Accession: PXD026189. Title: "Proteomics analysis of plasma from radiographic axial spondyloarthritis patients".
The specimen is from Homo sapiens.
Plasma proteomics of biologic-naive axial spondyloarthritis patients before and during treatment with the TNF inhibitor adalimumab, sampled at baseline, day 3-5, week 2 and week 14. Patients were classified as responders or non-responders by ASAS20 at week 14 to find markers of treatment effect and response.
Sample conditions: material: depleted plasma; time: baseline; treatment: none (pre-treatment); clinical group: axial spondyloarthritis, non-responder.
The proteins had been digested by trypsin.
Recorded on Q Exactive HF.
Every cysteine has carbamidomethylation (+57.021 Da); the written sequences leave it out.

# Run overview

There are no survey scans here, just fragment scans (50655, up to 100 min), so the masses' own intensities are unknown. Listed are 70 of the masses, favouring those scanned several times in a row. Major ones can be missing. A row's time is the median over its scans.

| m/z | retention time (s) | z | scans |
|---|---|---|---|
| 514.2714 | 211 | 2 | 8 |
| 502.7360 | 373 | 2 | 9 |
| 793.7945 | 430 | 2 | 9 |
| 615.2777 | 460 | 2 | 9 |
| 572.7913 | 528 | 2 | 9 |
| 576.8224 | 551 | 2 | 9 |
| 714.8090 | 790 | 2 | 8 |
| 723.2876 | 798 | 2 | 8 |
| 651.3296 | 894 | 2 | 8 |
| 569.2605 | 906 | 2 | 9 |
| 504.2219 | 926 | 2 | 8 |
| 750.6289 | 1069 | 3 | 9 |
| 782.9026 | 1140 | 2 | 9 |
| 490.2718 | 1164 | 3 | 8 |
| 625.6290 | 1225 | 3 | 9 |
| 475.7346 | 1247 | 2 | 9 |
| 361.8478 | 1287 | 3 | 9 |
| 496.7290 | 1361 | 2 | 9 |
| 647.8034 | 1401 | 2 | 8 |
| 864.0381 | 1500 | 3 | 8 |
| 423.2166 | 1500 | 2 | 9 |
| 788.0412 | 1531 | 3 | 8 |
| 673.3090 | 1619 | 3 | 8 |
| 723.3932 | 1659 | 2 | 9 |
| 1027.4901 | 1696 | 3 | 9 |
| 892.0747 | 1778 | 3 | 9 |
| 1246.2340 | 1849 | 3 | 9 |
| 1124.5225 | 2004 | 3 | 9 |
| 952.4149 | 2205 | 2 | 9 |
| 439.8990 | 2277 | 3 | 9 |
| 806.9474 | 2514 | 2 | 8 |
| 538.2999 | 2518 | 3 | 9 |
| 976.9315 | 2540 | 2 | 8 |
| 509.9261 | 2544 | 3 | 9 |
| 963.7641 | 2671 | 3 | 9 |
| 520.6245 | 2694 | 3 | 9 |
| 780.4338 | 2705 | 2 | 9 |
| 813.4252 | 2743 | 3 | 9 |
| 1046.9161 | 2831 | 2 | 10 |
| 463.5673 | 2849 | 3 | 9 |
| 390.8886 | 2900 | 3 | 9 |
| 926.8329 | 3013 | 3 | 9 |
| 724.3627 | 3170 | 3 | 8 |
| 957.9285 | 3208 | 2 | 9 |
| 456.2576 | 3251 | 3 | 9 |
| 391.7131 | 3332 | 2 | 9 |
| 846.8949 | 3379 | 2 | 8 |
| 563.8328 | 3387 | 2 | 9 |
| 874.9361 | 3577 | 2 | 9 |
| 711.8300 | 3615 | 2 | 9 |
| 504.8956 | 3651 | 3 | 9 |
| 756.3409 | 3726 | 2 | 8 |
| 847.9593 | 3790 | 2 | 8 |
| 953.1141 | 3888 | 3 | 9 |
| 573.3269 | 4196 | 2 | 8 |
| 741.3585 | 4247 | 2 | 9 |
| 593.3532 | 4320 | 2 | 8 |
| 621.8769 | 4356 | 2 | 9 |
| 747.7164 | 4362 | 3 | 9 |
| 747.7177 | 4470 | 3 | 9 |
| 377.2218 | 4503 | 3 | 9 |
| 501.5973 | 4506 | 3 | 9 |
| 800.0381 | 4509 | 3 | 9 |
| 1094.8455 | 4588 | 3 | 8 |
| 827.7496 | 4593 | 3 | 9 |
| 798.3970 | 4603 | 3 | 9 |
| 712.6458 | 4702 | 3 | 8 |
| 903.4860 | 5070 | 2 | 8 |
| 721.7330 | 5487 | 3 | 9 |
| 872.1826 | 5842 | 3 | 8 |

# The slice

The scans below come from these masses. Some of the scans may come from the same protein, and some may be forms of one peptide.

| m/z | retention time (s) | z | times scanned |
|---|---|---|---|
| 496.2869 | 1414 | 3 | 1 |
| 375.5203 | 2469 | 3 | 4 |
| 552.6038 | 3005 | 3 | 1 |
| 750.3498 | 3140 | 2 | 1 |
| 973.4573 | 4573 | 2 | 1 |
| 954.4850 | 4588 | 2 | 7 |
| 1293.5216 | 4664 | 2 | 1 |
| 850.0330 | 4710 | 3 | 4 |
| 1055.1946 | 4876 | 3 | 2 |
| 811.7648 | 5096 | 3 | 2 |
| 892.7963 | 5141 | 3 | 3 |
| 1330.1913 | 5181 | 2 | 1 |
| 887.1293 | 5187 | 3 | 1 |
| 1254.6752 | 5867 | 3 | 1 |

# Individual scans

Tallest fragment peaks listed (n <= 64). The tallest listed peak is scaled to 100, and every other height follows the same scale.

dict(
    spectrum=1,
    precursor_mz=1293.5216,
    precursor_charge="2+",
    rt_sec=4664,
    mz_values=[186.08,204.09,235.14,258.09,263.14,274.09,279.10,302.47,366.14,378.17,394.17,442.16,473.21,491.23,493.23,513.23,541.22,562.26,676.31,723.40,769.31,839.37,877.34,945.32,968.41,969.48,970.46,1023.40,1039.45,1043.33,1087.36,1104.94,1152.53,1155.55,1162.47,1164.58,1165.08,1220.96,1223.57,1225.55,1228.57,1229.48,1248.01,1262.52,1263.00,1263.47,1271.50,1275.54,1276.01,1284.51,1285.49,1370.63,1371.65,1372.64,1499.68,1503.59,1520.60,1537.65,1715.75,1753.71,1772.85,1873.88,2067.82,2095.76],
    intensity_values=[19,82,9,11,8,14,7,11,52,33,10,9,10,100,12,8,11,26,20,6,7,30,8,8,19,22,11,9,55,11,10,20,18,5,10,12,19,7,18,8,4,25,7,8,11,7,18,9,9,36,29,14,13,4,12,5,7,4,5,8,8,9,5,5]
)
Best hit: VYDYYETDEFAIAEYNAPCSK plus a calcium ion in place of two protons (+37.947 Da), site not determined
Certainty: 0.90
Marked peaks:
- 235.14: a2
- 258.09: internal PC
- 263.14: b2
- 279.10: internal YD
- 378.17: b3
- 394.17: y3
- 442.16: internal YDY
- 473.21: y4-H2O
- 491.23: y4
- 513.23: a4
- 541.22: b4
- 562.26: y5
- 676.31: y6
- 839.37: y7
- 877.34: y15(2+)
- 968.41: y8
- 1023.40: y17(2+)
- 1039.45: y9
- 1087.36: b8
- 1104.94: y18(2+)
- 1152.53: y10
- 1162.47: y19(2+)
- 1223.57: y11
- 1284.51: parent-H2O(2+)
- 1370.63: y12
- 1499.68: y13
- 1753.71: y15

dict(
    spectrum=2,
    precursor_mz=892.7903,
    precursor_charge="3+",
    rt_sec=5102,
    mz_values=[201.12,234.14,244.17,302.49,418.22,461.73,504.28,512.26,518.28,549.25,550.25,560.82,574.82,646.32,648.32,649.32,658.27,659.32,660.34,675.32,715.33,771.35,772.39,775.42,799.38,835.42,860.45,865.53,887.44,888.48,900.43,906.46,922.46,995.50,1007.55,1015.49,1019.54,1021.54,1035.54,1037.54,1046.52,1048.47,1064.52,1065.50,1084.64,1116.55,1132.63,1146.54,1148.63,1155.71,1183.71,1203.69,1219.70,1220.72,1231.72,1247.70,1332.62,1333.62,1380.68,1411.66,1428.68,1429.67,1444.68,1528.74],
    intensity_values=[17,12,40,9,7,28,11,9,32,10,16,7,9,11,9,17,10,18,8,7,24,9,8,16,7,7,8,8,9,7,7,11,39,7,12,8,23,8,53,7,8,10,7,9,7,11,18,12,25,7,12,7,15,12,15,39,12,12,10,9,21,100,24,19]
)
Best hit: FNRPFLM(+15.99)IIVPTDTQN(+0.98)IFFMSK
Certainty: 0.85
Close rivals: FNRPFLM(+15.99)IIVPTDTQ(+0.98)NIFFMSK, probability 0.15
Marked peaks for the leading candidate:
- 234.14: y2
- 418.22: b3
- 461.73: b7(2+)
- 512.26: y4
- 518.28: b8(2+)
- 574.82: b9(2+)
- 658.27: internal PTDTQN(+0.98)
- 659.32: y5
- 715.33: y12(2+)
- 775.42: b6
- 887.44: y7
- 922.46: b7
- 1007.55: a8
- 1015.49: y8
- 1035.54: b8
- 1084.64: b9-CH4SO
- 1116.55: y9
- 1148.63: b9
- 1219.70: a10
- 1247.70: b10
- 1332.62: y11
- 1333.62: y11 13C
- 1411.66: y12-H2O
- 1429.67: y12
- 1528.74: y13

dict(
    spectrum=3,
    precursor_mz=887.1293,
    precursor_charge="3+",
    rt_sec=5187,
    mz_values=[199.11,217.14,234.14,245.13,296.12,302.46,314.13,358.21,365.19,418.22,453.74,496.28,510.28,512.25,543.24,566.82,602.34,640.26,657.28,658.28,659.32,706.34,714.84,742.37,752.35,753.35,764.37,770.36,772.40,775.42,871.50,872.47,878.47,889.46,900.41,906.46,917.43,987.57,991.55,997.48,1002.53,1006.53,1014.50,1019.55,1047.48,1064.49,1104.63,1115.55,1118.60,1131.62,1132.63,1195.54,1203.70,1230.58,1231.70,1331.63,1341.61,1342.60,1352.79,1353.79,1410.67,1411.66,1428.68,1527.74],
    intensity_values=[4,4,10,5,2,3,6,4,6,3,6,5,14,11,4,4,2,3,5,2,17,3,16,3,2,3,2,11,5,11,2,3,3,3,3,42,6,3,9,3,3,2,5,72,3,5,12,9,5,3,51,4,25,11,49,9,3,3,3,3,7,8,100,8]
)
Against scan 2, this peptide measures about 16.98 Da lighter. Recurring here: scan 2's b3, b6, y2, y4 and y5.
Best hit: FNRPFLMIIVPTDTQNIFFMSK
Certainty: 0.99
Marked peaks:
- 199.11: internal PT
- 234.14: y2
- 245.13: internal PF
- 296.12: internal PTD-H2O
- 314.13: internal PTD
- 358.21: internal PFL
- 365.19: y3
- 418.22: b3
- 453.74: b7(2+)
- 510.28: b8(2+)
- 512.25: y4
- 543.24: internal PTDTQ
- 566.82: b9(2+)
- 602.34: internal PFLMI
- 657.28: internal PTDTQN
- 659.32: y5
- 706.34: y12-NH3(2+)
- 714.84: y12(2+)
- 764.37: y13(2+)
- 772.40: y6
- 775.42: b6
- 878.47: b15-H2O(2+)
- 906.46: b7
- 991.55: a8
- 997.48: y8-NH3
- 1014.50: y8
- 1019.55: b8
- 1104.63: a9
- 1115.55: y9
- 1132.63: b9
- 1203.70: a10
- 1230.58: y10
- 1231.70: b10
- 1331.63: y11
- 1410.67: y12-H2O
- 1411.66: y12-NH3
- 1428.68: y12
- 1527.74: y13

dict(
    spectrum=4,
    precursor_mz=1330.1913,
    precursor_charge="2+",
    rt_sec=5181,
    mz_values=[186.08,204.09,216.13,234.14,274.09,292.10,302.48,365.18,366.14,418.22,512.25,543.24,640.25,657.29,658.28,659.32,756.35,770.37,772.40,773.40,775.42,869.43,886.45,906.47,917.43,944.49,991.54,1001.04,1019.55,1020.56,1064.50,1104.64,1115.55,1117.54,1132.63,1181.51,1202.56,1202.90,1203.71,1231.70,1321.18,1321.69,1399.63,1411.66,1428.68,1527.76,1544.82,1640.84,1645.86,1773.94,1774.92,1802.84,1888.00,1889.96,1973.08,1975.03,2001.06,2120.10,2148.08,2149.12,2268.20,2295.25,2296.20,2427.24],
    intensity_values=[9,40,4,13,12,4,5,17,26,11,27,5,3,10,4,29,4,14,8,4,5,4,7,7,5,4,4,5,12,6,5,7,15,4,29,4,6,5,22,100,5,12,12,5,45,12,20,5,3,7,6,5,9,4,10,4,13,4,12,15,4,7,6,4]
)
The same neutral mass as scan 3, in a different charge state and at about the same time. The peaks in common include that scan's y2, y3, y4, y5, y6, y9, y12 and y13.
Best hit: FNRPFLMIIVPTDTQNIFFMSK
Certainty: 0.99
Marked peaks:
- 216.13: y2-H2O
- 234.14: y2
- 365.18: y3
- 418.22: b3
- 512.25: y4
- 543.24: internal PTDTQ
- 657.29: internal PTDTQN
- 659.32: y5
- 772.40: y6
- 775.42: b6
- 869.43: y7-NH3
- 886.45: y7
- 906.47: b7
- 944.49: b16(2+)
- 1001.04: b17(2+)
- 1019.55: b8
- 1104.64: a9
- 1115.55: y9
- 1132.63: b9
- 1203.71: a10
- 1231.70: b10
- 1321.18: parent-H2O(2+)
- 1321.69: parent-NH3(2+)
- 1411.66: y12-NH3
- 1428.68: y12
- 1527.76: y13
- 1544.82: b13
- 1640.84: y14
- 1645.86: b14
- 1773.94: b15
- 1888.00: b16
- 1973.08: a17
- 2001.06: b17

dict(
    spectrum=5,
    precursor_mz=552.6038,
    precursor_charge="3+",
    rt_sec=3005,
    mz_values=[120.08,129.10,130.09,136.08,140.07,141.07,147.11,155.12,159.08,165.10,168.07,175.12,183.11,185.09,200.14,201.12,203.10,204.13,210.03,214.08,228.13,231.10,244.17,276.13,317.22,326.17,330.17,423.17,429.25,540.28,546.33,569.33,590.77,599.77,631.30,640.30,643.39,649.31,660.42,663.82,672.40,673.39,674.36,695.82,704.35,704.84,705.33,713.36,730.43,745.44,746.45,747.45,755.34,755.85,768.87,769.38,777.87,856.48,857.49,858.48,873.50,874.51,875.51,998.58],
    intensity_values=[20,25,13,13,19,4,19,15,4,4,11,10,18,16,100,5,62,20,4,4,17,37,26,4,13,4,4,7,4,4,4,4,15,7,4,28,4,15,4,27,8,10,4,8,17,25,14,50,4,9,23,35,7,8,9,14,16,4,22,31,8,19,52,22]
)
Best hit: TEVSSNHVLIYLDK + a calcium ion in place of two protons (+37.947 Da) (site open)
Certainty: 0.40
Marked peaks:
- 129.10: y1-H2O
- 130.09: y1-NH3
- 136.08: Y immonium
- 147.11: y1
- 203.10: a2
- 231.10: b2
- 330.17: b3
- 663.82: y11(2+)
- 704.35: y12-H2O(2+)
- 704.84: y12-NH3(2+)
- 713.36: y12(2+)
- 768.87: y13-H2O(2+)
- 769.38: y13-H2O(2+) 13C
- 777.87: y13(2+)

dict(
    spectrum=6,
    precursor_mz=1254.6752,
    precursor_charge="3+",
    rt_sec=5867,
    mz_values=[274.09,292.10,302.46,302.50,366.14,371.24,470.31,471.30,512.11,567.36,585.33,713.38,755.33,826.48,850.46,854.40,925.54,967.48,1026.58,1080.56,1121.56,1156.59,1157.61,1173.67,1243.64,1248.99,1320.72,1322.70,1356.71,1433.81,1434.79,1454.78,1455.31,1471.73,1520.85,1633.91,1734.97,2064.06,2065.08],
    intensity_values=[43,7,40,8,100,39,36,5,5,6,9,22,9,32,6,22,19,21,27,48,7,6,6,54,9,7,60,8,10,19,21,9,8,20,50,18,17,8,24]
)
Best hit: TEVSSNHVLIYLDKVSNQTLSLFFTVLQDVPVR
Certainty: 0.99
Marked peaks:
- 371.24: y3
- 470.31: y4
- 585.33: y5
- 713.38: y6
- 755.33: b7
- 826.48: y7
- 854.40: b8
- 925.54: y8
- 967.48: b9
- 1026.58: y9
- 1080.56: b10
- 1156.59: b21-NH3(2+)
- 1173.67: y10
- 1243.64: b11
- 1248.99: parent-NH3(3+)
- 1320.72: y11
- 1356.71: b12
- 1433.81: y12
- 1471.73: b13
- 1520.85: y13
- 1633.91: y14
- 1734.97: y15

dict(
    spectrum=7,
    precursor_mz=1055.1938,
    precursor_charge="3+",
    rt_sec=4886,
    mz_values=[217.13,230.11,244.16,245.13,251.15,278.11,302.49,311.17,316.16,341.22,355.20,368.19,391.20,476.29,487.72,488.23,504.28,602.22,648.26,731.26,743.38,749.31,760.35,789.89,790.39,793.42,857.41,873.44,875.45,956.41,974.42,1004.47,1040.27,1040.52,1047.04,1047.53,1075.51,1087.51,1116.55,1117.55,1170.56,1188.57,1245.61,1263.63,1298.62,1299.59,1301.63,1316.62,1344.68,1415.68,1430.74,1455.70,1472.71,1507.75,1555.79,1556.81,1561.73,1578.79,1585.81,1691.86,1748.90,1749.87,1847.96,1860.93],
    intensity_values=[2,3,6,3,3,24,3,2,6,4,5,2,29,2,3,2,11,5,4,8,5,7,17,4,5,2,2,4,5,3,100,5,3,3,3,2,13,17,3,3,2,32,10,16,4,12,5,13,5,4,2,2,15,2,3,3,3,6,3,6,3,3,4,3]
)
Best hit: YNILPEKEEFPFALGVQTLPQTCDEPK
Certainty: 0.99
Marked peaks:
- 217.13: internal FP-CO
- 230.11: internal QT
- 244.16: y2
- 245.13: internal FP
- 278.11: b2
- 316.16: internal PFA
- 341.22: internal NIL
- 355.20: y3-H2O
- 391.20: b3
- 476.29: a4
- 487.72: y8(2+)
- 488.23: y4
- 504.28: b4
- 602.22: internal PQTCD
- 648.26: y5
- 731.26: internal PQTCDE
- 749.31: y6
- 760.35: internal PEKEEF
- 789.89: b13(2+)
- 790.39: b13(2+) 13C
- 956.41: y8-H2O
- 974.42: y8
- 1087.51: y9
- 1116.55: b9
- 1117.55: b9 13C
- 1188.57: y10
- 1245.61: b10-H2O
- 1263.63: b10
- 1299.59: y11-NH3
- 1316.62: y11
- 1415.68: y12
- 1472.71: y13
- 1507.75: b12
- 1578.79: b13
- 1691.86: b14
- 1748.90: b15
- 1847.96: b16

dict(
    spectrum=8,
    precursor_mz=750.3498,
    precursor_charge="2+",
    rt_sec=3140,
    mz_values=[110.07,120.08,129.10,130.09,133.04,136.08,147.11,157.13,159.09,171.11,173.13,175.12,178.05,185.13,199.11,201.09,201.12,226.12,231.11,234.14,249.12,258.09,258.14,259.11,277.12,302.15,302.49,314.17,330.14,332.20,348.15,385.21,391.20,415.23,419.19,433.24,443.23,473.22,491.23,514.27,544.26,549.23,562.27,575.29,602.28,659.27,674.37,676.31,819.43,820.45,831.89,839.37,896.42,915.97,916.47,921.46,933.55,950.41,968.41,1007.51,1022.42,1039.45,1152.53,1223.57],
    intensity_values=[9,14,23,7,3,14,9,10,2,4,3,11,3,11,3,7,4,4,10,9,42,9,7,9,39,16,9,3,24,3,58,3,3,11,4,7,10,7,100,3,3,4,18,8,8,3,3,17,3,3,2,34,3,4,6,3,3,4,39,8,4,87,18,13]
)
Compared with scan 1, the neutral mass is about 1086.34 Da lighter. Recurring here: that scan's y4, y5, y6, y7, y8, y9, y10 and y11.
Best hit: EFAIAEYNAPCSK
Certainty: 0.99
Marked peaks:
- 120.08: F immonium
- 129.10: y1-H2O
- 130.09: y1-NH3
- 133.04: C(cam) immonium
- 136.08: Y immonium
- 147.11: y1
- 157.13: internal AI-CO
- 185.13: internal AI
- 201.09: internal AE
- 234.14: y2
- 249.12: a2
- 258.09: internal PC
- 259.11: b2-H2O
- 277.12: b2
- 314.17: internal IAE
- 330.14: b3-H2O
- 348.15: b3
- 385.21: internal AIAE
- 443.23: b4-H2O
- 473.22: y4-H2O
- 491.23: y4
- 514.27: b5-H2O
- 562.27: y5
- 676.31: y6
- 839.37: y7
- 950.41: y8-H2O
- 968.41: y8
- 1022.42: y9-NH3
- 1039.45: y9
- 1152.53: y10
- 1223.57: y11

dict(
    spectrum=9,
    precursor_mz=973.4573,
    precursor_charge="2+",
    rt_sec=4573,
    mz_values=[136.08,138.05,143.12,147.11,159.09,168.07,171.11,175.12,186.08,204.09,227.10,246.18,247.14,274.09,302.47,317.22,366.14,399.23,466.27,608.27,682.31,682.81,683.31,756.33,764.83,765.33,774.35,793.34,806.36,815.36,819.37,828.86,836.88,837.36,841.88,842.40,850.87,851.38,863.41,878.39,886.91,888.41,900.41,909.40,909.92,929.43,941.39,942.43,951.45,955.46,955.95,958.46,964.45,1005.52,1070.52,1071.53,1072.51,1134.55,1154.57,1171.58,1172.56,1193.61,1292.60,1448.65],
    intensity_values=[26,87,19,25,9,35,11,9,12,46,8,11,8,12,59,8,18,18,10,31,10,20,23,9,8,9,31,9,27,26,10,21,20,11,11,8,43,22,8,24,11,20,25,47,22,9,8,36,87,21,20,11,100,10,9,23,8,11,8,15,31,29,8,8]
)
Best hit: AVLDVFEEGTEASAATAVK with a calcium ion in place of two protons (+37.947 Da) (unlocalised)
Certainty: 0.40
Marked peaks:
- 143.12: a2
- 147.11: y1
- 171.11: b2
- 246.18: y2
- 317.22: y3
- 399.23: b4
- 765.33: y15-H2O(2+)
- 774.35: y15(2+)
- 888.41: y17(2+)
- 929.43: y18-NH3(2+)
- 941.39: b8
- 964.45: parent-H2O(2+)
- 1005.52: y11
- 1134.55: y12
- 1448.65: y14

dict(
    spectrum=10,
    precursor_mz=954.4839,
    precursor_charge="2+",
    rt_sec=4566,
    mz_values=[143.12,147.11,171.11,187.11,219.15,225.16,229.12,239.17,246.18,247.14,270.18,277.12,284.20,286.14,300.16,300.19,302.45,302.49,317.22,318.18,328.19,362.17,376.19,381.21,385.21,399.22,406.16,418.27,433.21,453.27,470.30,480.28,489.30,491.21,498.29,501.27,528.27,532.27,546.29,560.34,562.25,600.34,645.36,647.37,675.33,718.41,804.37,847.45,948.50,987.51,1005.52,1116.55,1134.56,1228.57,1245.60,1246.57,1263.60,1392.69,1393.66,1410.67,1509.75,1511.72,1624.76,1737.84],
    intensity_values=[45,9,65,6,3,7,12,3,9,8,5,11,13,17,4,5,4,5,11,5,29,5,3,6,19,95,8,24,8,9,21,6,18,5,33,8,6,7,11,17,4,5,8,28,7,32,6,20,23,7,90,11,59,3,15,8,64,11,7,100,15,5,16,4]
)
Best hit: AVLDVFEEGTEASAATAVK
Certainty: 0.99
Marked peaks:
- 143.12: a2
- 147.11: y1
- 171.11: b2
- 219.15: internal VF-CO
- 229.12: internal LD
- 246.18: y2
- 247.14: internal VF
- 277.12: internal FE
- 284.20: b3
- 300.19: y3-NH3
- 317.22: y3
- 328.19: internal VLD
- 362.17: internal DVF
- 376.19: internal VFE
- 381.21: b4-H2O
- 399.22: b4
- 406.16: internal FEE
- 418.27: y4
- 470.30: a5
- 480.28: b5-H2O
- 489.30: y5
- 491.21: internal DVFE
- 498.29: b5
- 560.34: y6
- 645.36: b6
- 647.37: y7
- 718.41: y8
- 804.37: y16-NH3(2+)
- 847.45: y9
- 948.50: y10
- 987.51: y11-H2O
- 1005.52: y11
- 1116.55: y12-H2O
- 1134.56: y12
- 1245.60: y13-H2O
- 1246.57: y13-NH3
- 1263.60: y13
- 1410.67: y14
- 1509.75: y15
- 1624.76: y16
- 1737.84: y17

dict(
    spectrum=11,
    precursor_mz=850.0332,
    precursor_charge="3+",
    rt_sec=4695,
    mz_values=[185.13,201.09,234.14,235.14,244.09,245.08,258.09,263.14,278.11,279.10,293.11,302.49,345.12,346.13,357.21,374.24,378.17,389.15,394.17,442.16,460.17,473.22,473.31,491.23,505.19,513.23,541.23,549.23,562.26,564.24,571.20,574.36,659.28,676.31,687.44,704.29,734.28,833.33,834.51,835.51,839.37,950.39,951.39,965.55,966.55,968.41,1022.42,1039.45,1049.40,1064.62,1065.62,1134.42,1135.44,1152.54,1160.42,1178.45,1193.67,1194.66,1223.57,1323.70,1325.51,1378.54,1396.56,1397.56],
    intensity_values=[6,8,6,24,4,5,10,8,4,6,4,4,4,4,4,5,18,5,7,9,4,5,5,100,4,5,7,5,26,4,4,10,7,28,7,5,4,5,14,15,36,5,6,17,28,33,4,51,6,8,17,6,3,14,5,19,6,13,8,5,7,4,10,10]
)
Against scan 1, this peptide measures about 37.95 Da lighter. Shared peaks include that scan's y4, y5, y6, y7, y8, y9, y10 and y11. Moved by the same mass: that scan's b8 to 1049.40.
Best hit: VYDYYETDEFAIAEYNAPCSK
Certainty: 0.99
Marked peaks:
- 185.13: internal AI
- 201.09: internal AE
- 234.14: y2
- 235.14: a2
- 245.08: internal DE
- 258.09: internal PC
- 263.14: b2
- 278.11: internal YN
- 279.10: internal YD
- 293.11: internal YE
- 345.12: internal PCS
- 346.13: internal ETD
- 378.17: b3
- 394.17: y3
- 442.16: internal YDY
- 473.22: y4-H2O
- 491.23: y4
- 513.23: a4
- 541.23: b4
- 562.26: y5
- 571.20: internal DYYE
- 659.28: y6-NH3
- 676.31: y6
- 704.29: b5
- 833.33: b6
- 839.37: y7
- 951.39: y8-NH3
- 968.41: y8
- 1022.42: y9-NH3
- 1039.45: y9
- 1049.40: b8
- 1152.54: y10
- 1178.45: b9
- 1223.57: y11
- 1325.51: b10
- 1378.54: b11-H2O
- 1396.56: b11
- 1397.56: b11 13C

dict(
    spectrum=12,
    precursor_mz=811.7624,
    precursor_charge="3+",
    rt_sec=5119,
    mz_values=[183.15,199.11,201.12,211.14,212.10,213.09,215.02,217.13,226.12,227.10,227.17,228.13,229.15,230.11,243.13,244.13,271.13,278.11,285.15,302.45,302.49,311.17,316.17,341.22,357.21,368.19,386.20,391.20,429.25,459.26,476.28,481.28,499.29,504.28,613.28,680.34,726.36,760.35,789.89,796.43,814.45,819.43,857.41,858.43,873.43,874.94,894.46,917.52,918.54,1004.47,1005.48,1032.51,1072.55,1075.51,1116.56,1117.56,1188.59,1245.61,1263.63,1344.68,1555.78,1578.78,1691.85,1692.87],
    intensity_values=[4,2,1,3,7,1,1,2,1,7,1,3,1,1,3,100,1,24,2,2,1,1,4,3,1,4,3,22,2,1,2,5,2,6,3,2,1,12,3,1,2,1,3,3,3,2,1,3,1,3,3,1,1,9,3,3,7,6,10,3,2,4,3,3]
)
Relative to scan 7, the neutral mass is about 730.29 Da lighter. The peaks in common include that scan's b2, b3, b4, b9, b10, b13, b13(2+) and b14. Moved by the same mass: that scan's y8 to 244.13 (y2 here), y9 to 357.21 (y3 here).
Best hit: YNILPEKEEFPFALGVQTLPQ
Certainty: 0.99
Marked peaks:
- 183.15: internal LP-CO
- 211.14: internal LP
- 212.10: internal QT-H2O
- 226.12: y2-H2O
- 227.10: y2-NH3
- 227.17: internal IL
- 228.13: internal NI
- 230.11: internal QT
- 244.13: y2
- 278.11: b2
- 285.15: internal GVQ
- 316.17: internal PFA
- 341.22: internal NIL
- 357.21: y3
- 386.20: internal GVQT
- 391.20: b3
- 429.25: internal PFAL
- 476.28: a4
- 504.28: b4
- 613.28: internal PEKEE
- 760.35: internal PEKEEF
- 789.89: b13(2+)
- 874.94: b15(2+)
- 1116.56: b9
- 1117.56: b9 13C
- 1245.61: b10-H2O
- 1263.63: b10
- 1578.78: b13
- 1691.85: b14
- 1692.87: b14 13C

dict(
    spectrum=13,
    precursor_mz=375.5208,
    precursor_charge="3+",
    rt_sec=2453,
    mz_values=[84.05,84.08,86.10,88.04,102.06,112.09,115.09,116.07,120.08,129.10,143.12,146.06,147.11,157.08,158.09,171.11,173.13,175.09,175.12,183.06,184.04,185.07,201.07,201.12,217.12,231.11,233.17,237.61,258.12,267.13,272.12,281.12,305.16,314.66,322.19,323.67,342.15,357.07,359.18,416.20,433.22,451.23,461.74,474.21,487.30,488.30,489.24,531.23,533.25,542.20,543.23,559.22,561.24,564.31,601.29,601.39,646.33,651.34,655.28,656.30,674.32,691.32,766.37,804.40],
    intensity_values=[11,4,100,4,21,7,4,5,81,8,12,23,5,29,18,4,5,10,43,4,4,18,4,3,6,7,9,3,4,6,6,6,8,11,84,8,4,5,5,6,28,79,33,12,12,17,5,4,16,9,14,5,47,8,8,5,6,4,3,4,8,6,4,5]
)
Best hit: W(+15.99)RDSLEFR
Certainty: 0.90
Marked peaks:
- 84.05: E-H2O immonium
- 86.10: L/I immonium
- 88.04: D immonium
- 102.06: E immonium
- 112.09: R-NH3 immonium
- 120.08: F immonium
- 158.09: y1-NH3
- 173.13: internal SL-CO
- 175.09: a1
- 175.12: y1
- 201.12: internal SL
- 217.12: y3-H2O(2+)
- 237.61: b3(2+)
- 272.12: b4-H2O(2+)
- 281.12: b4(2+)
- 305.16: y2-NH3
- 322.19: y2
- 342.15: b2-NH3
- 359.18: b2
- 433.22: y3-H2O
- 451.23: y3
- 461.74: y7(2+)
- 474.21: b3
- 533.25: a4
- 543.23: b4-H2O
- 561.24: b4
- 564.31: y4
- 651.34: y5
- 674.32: b5
- 766.37: y6

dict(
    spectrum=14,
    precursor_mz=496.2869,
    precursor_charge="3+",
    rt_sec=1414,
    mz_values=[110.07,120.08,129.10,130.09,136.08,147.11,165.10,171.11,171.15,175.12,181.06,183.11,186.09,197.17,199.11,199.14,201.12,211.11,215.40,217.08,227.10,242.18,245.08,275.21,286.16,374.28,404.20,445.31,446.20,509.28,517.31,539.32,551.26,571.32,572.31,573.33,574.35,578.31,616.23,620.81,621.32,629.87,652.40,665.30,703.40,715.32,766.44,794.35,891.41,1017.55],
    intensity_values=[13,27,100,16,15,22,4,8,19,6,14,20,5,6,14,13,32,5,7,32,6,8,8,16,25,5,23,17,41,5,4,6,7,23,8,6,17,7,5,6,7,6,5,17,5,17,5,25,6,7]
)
Best hit: EVLKSLNEEAVKK
Certainty: 0.99
Marked peaks:
- 129.10: y1-H2O
- 130.09: y1-NH3
- 147.11: y1
- 201.12: a2
- 211.11: b2-H2O
- 275.21: y2
- 374.28: y3
- 445.31: y4
- 509.28: y9(2+)
- 539.32: b5-H2O
- 573.33: y10(2+)
- 574.35: y5
- 629.87: y11(2+)
- 652.40: b6-H2O
- 703.40: y6
- 766.44: b7-H2O
- 1017.55: y9
Further peaks fit a co-eluting peptide: TPENFPCK, charge 2, m/z 496.73; its peaks: b2 199.11, y3 404.20, y4 551.26, y5 665.30, y6 794.35

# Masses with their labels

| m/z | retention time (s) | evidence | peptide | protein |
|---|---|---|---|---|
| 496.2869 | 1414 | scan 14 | EVLKSLNEEAVKK | A2M |
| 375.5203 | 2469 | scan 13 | W(+15.99)RDSLEFR | SERPINA3 |
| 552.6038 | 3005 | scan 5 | TEVSSNHVLIYLDK and a calcium ion in place of two protons (+37.947 Da), position not fixed by the fragments (only a guess) | A2M, if the peptide is right |
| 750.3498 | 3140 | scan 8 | EFAIAEYNAPCSK | A2M |
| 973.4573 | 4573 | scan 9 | AVLDVFEEGTEASAATAVK and a calcium ion in place of two protons (+37.947 Da), position not fixed by the fragments (only a guess) | SERPINA3, if the peptide is right |
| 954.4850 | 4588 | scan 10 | AVLDVFEEGTEASAATAVK | SERPINA3 |
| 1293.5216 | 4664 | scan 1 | VYDYYETDEFAIAEYNAPCSK + a calcium ion in place of two protons (+37.947 Da) (site open) | A2M |
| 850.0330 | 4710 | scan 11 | VYDYYETDEFAIAEYNAPCSK | A2M |
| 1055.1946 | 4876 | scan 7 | YNILPEKEEFPFALGVQTLPQTCDEPK | A2M |
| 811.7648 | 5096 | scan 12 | YNILPEKEEFPFALGVQTLPQ | A2M |
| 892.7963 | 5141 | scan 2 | FNRPFLM(+15.99)IIVPTDTQN(+0.98)IFFMSK (site uncertain) | SERPINA3 |
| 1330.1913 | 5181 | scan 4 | FNRPFLMIIVPTDTQNIFFMSK | SERPINA3 |
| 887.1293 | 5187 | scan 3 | FNRPFLMIIVPTDTQNIFFMSK | SERPINA3 |
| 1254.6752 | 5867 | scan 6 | TEVSSNHVLIYLDKVSNQTLSLFFTVLQDVPVR | A2M |

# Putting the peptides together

- Scans 1, 6, 7, 8, 11, 12 and 14: 6 peptides of Alpha-2-macroglobulin (A2M, P01023). These scans cover residues 1165-1177, 1330-1356, 1408-1440 and 1449-1469 of its 1474 residues. Scan 5 may belong here too.
- Scans 2, 3, 4, 10 and 13: 3 peptides of Alpha-1-antichymotrypsin (SERPINA3, P01011). These scans cover residues 299-306, 361-379 and 395-416 of its 423 residues. Scan 9 may belong here too.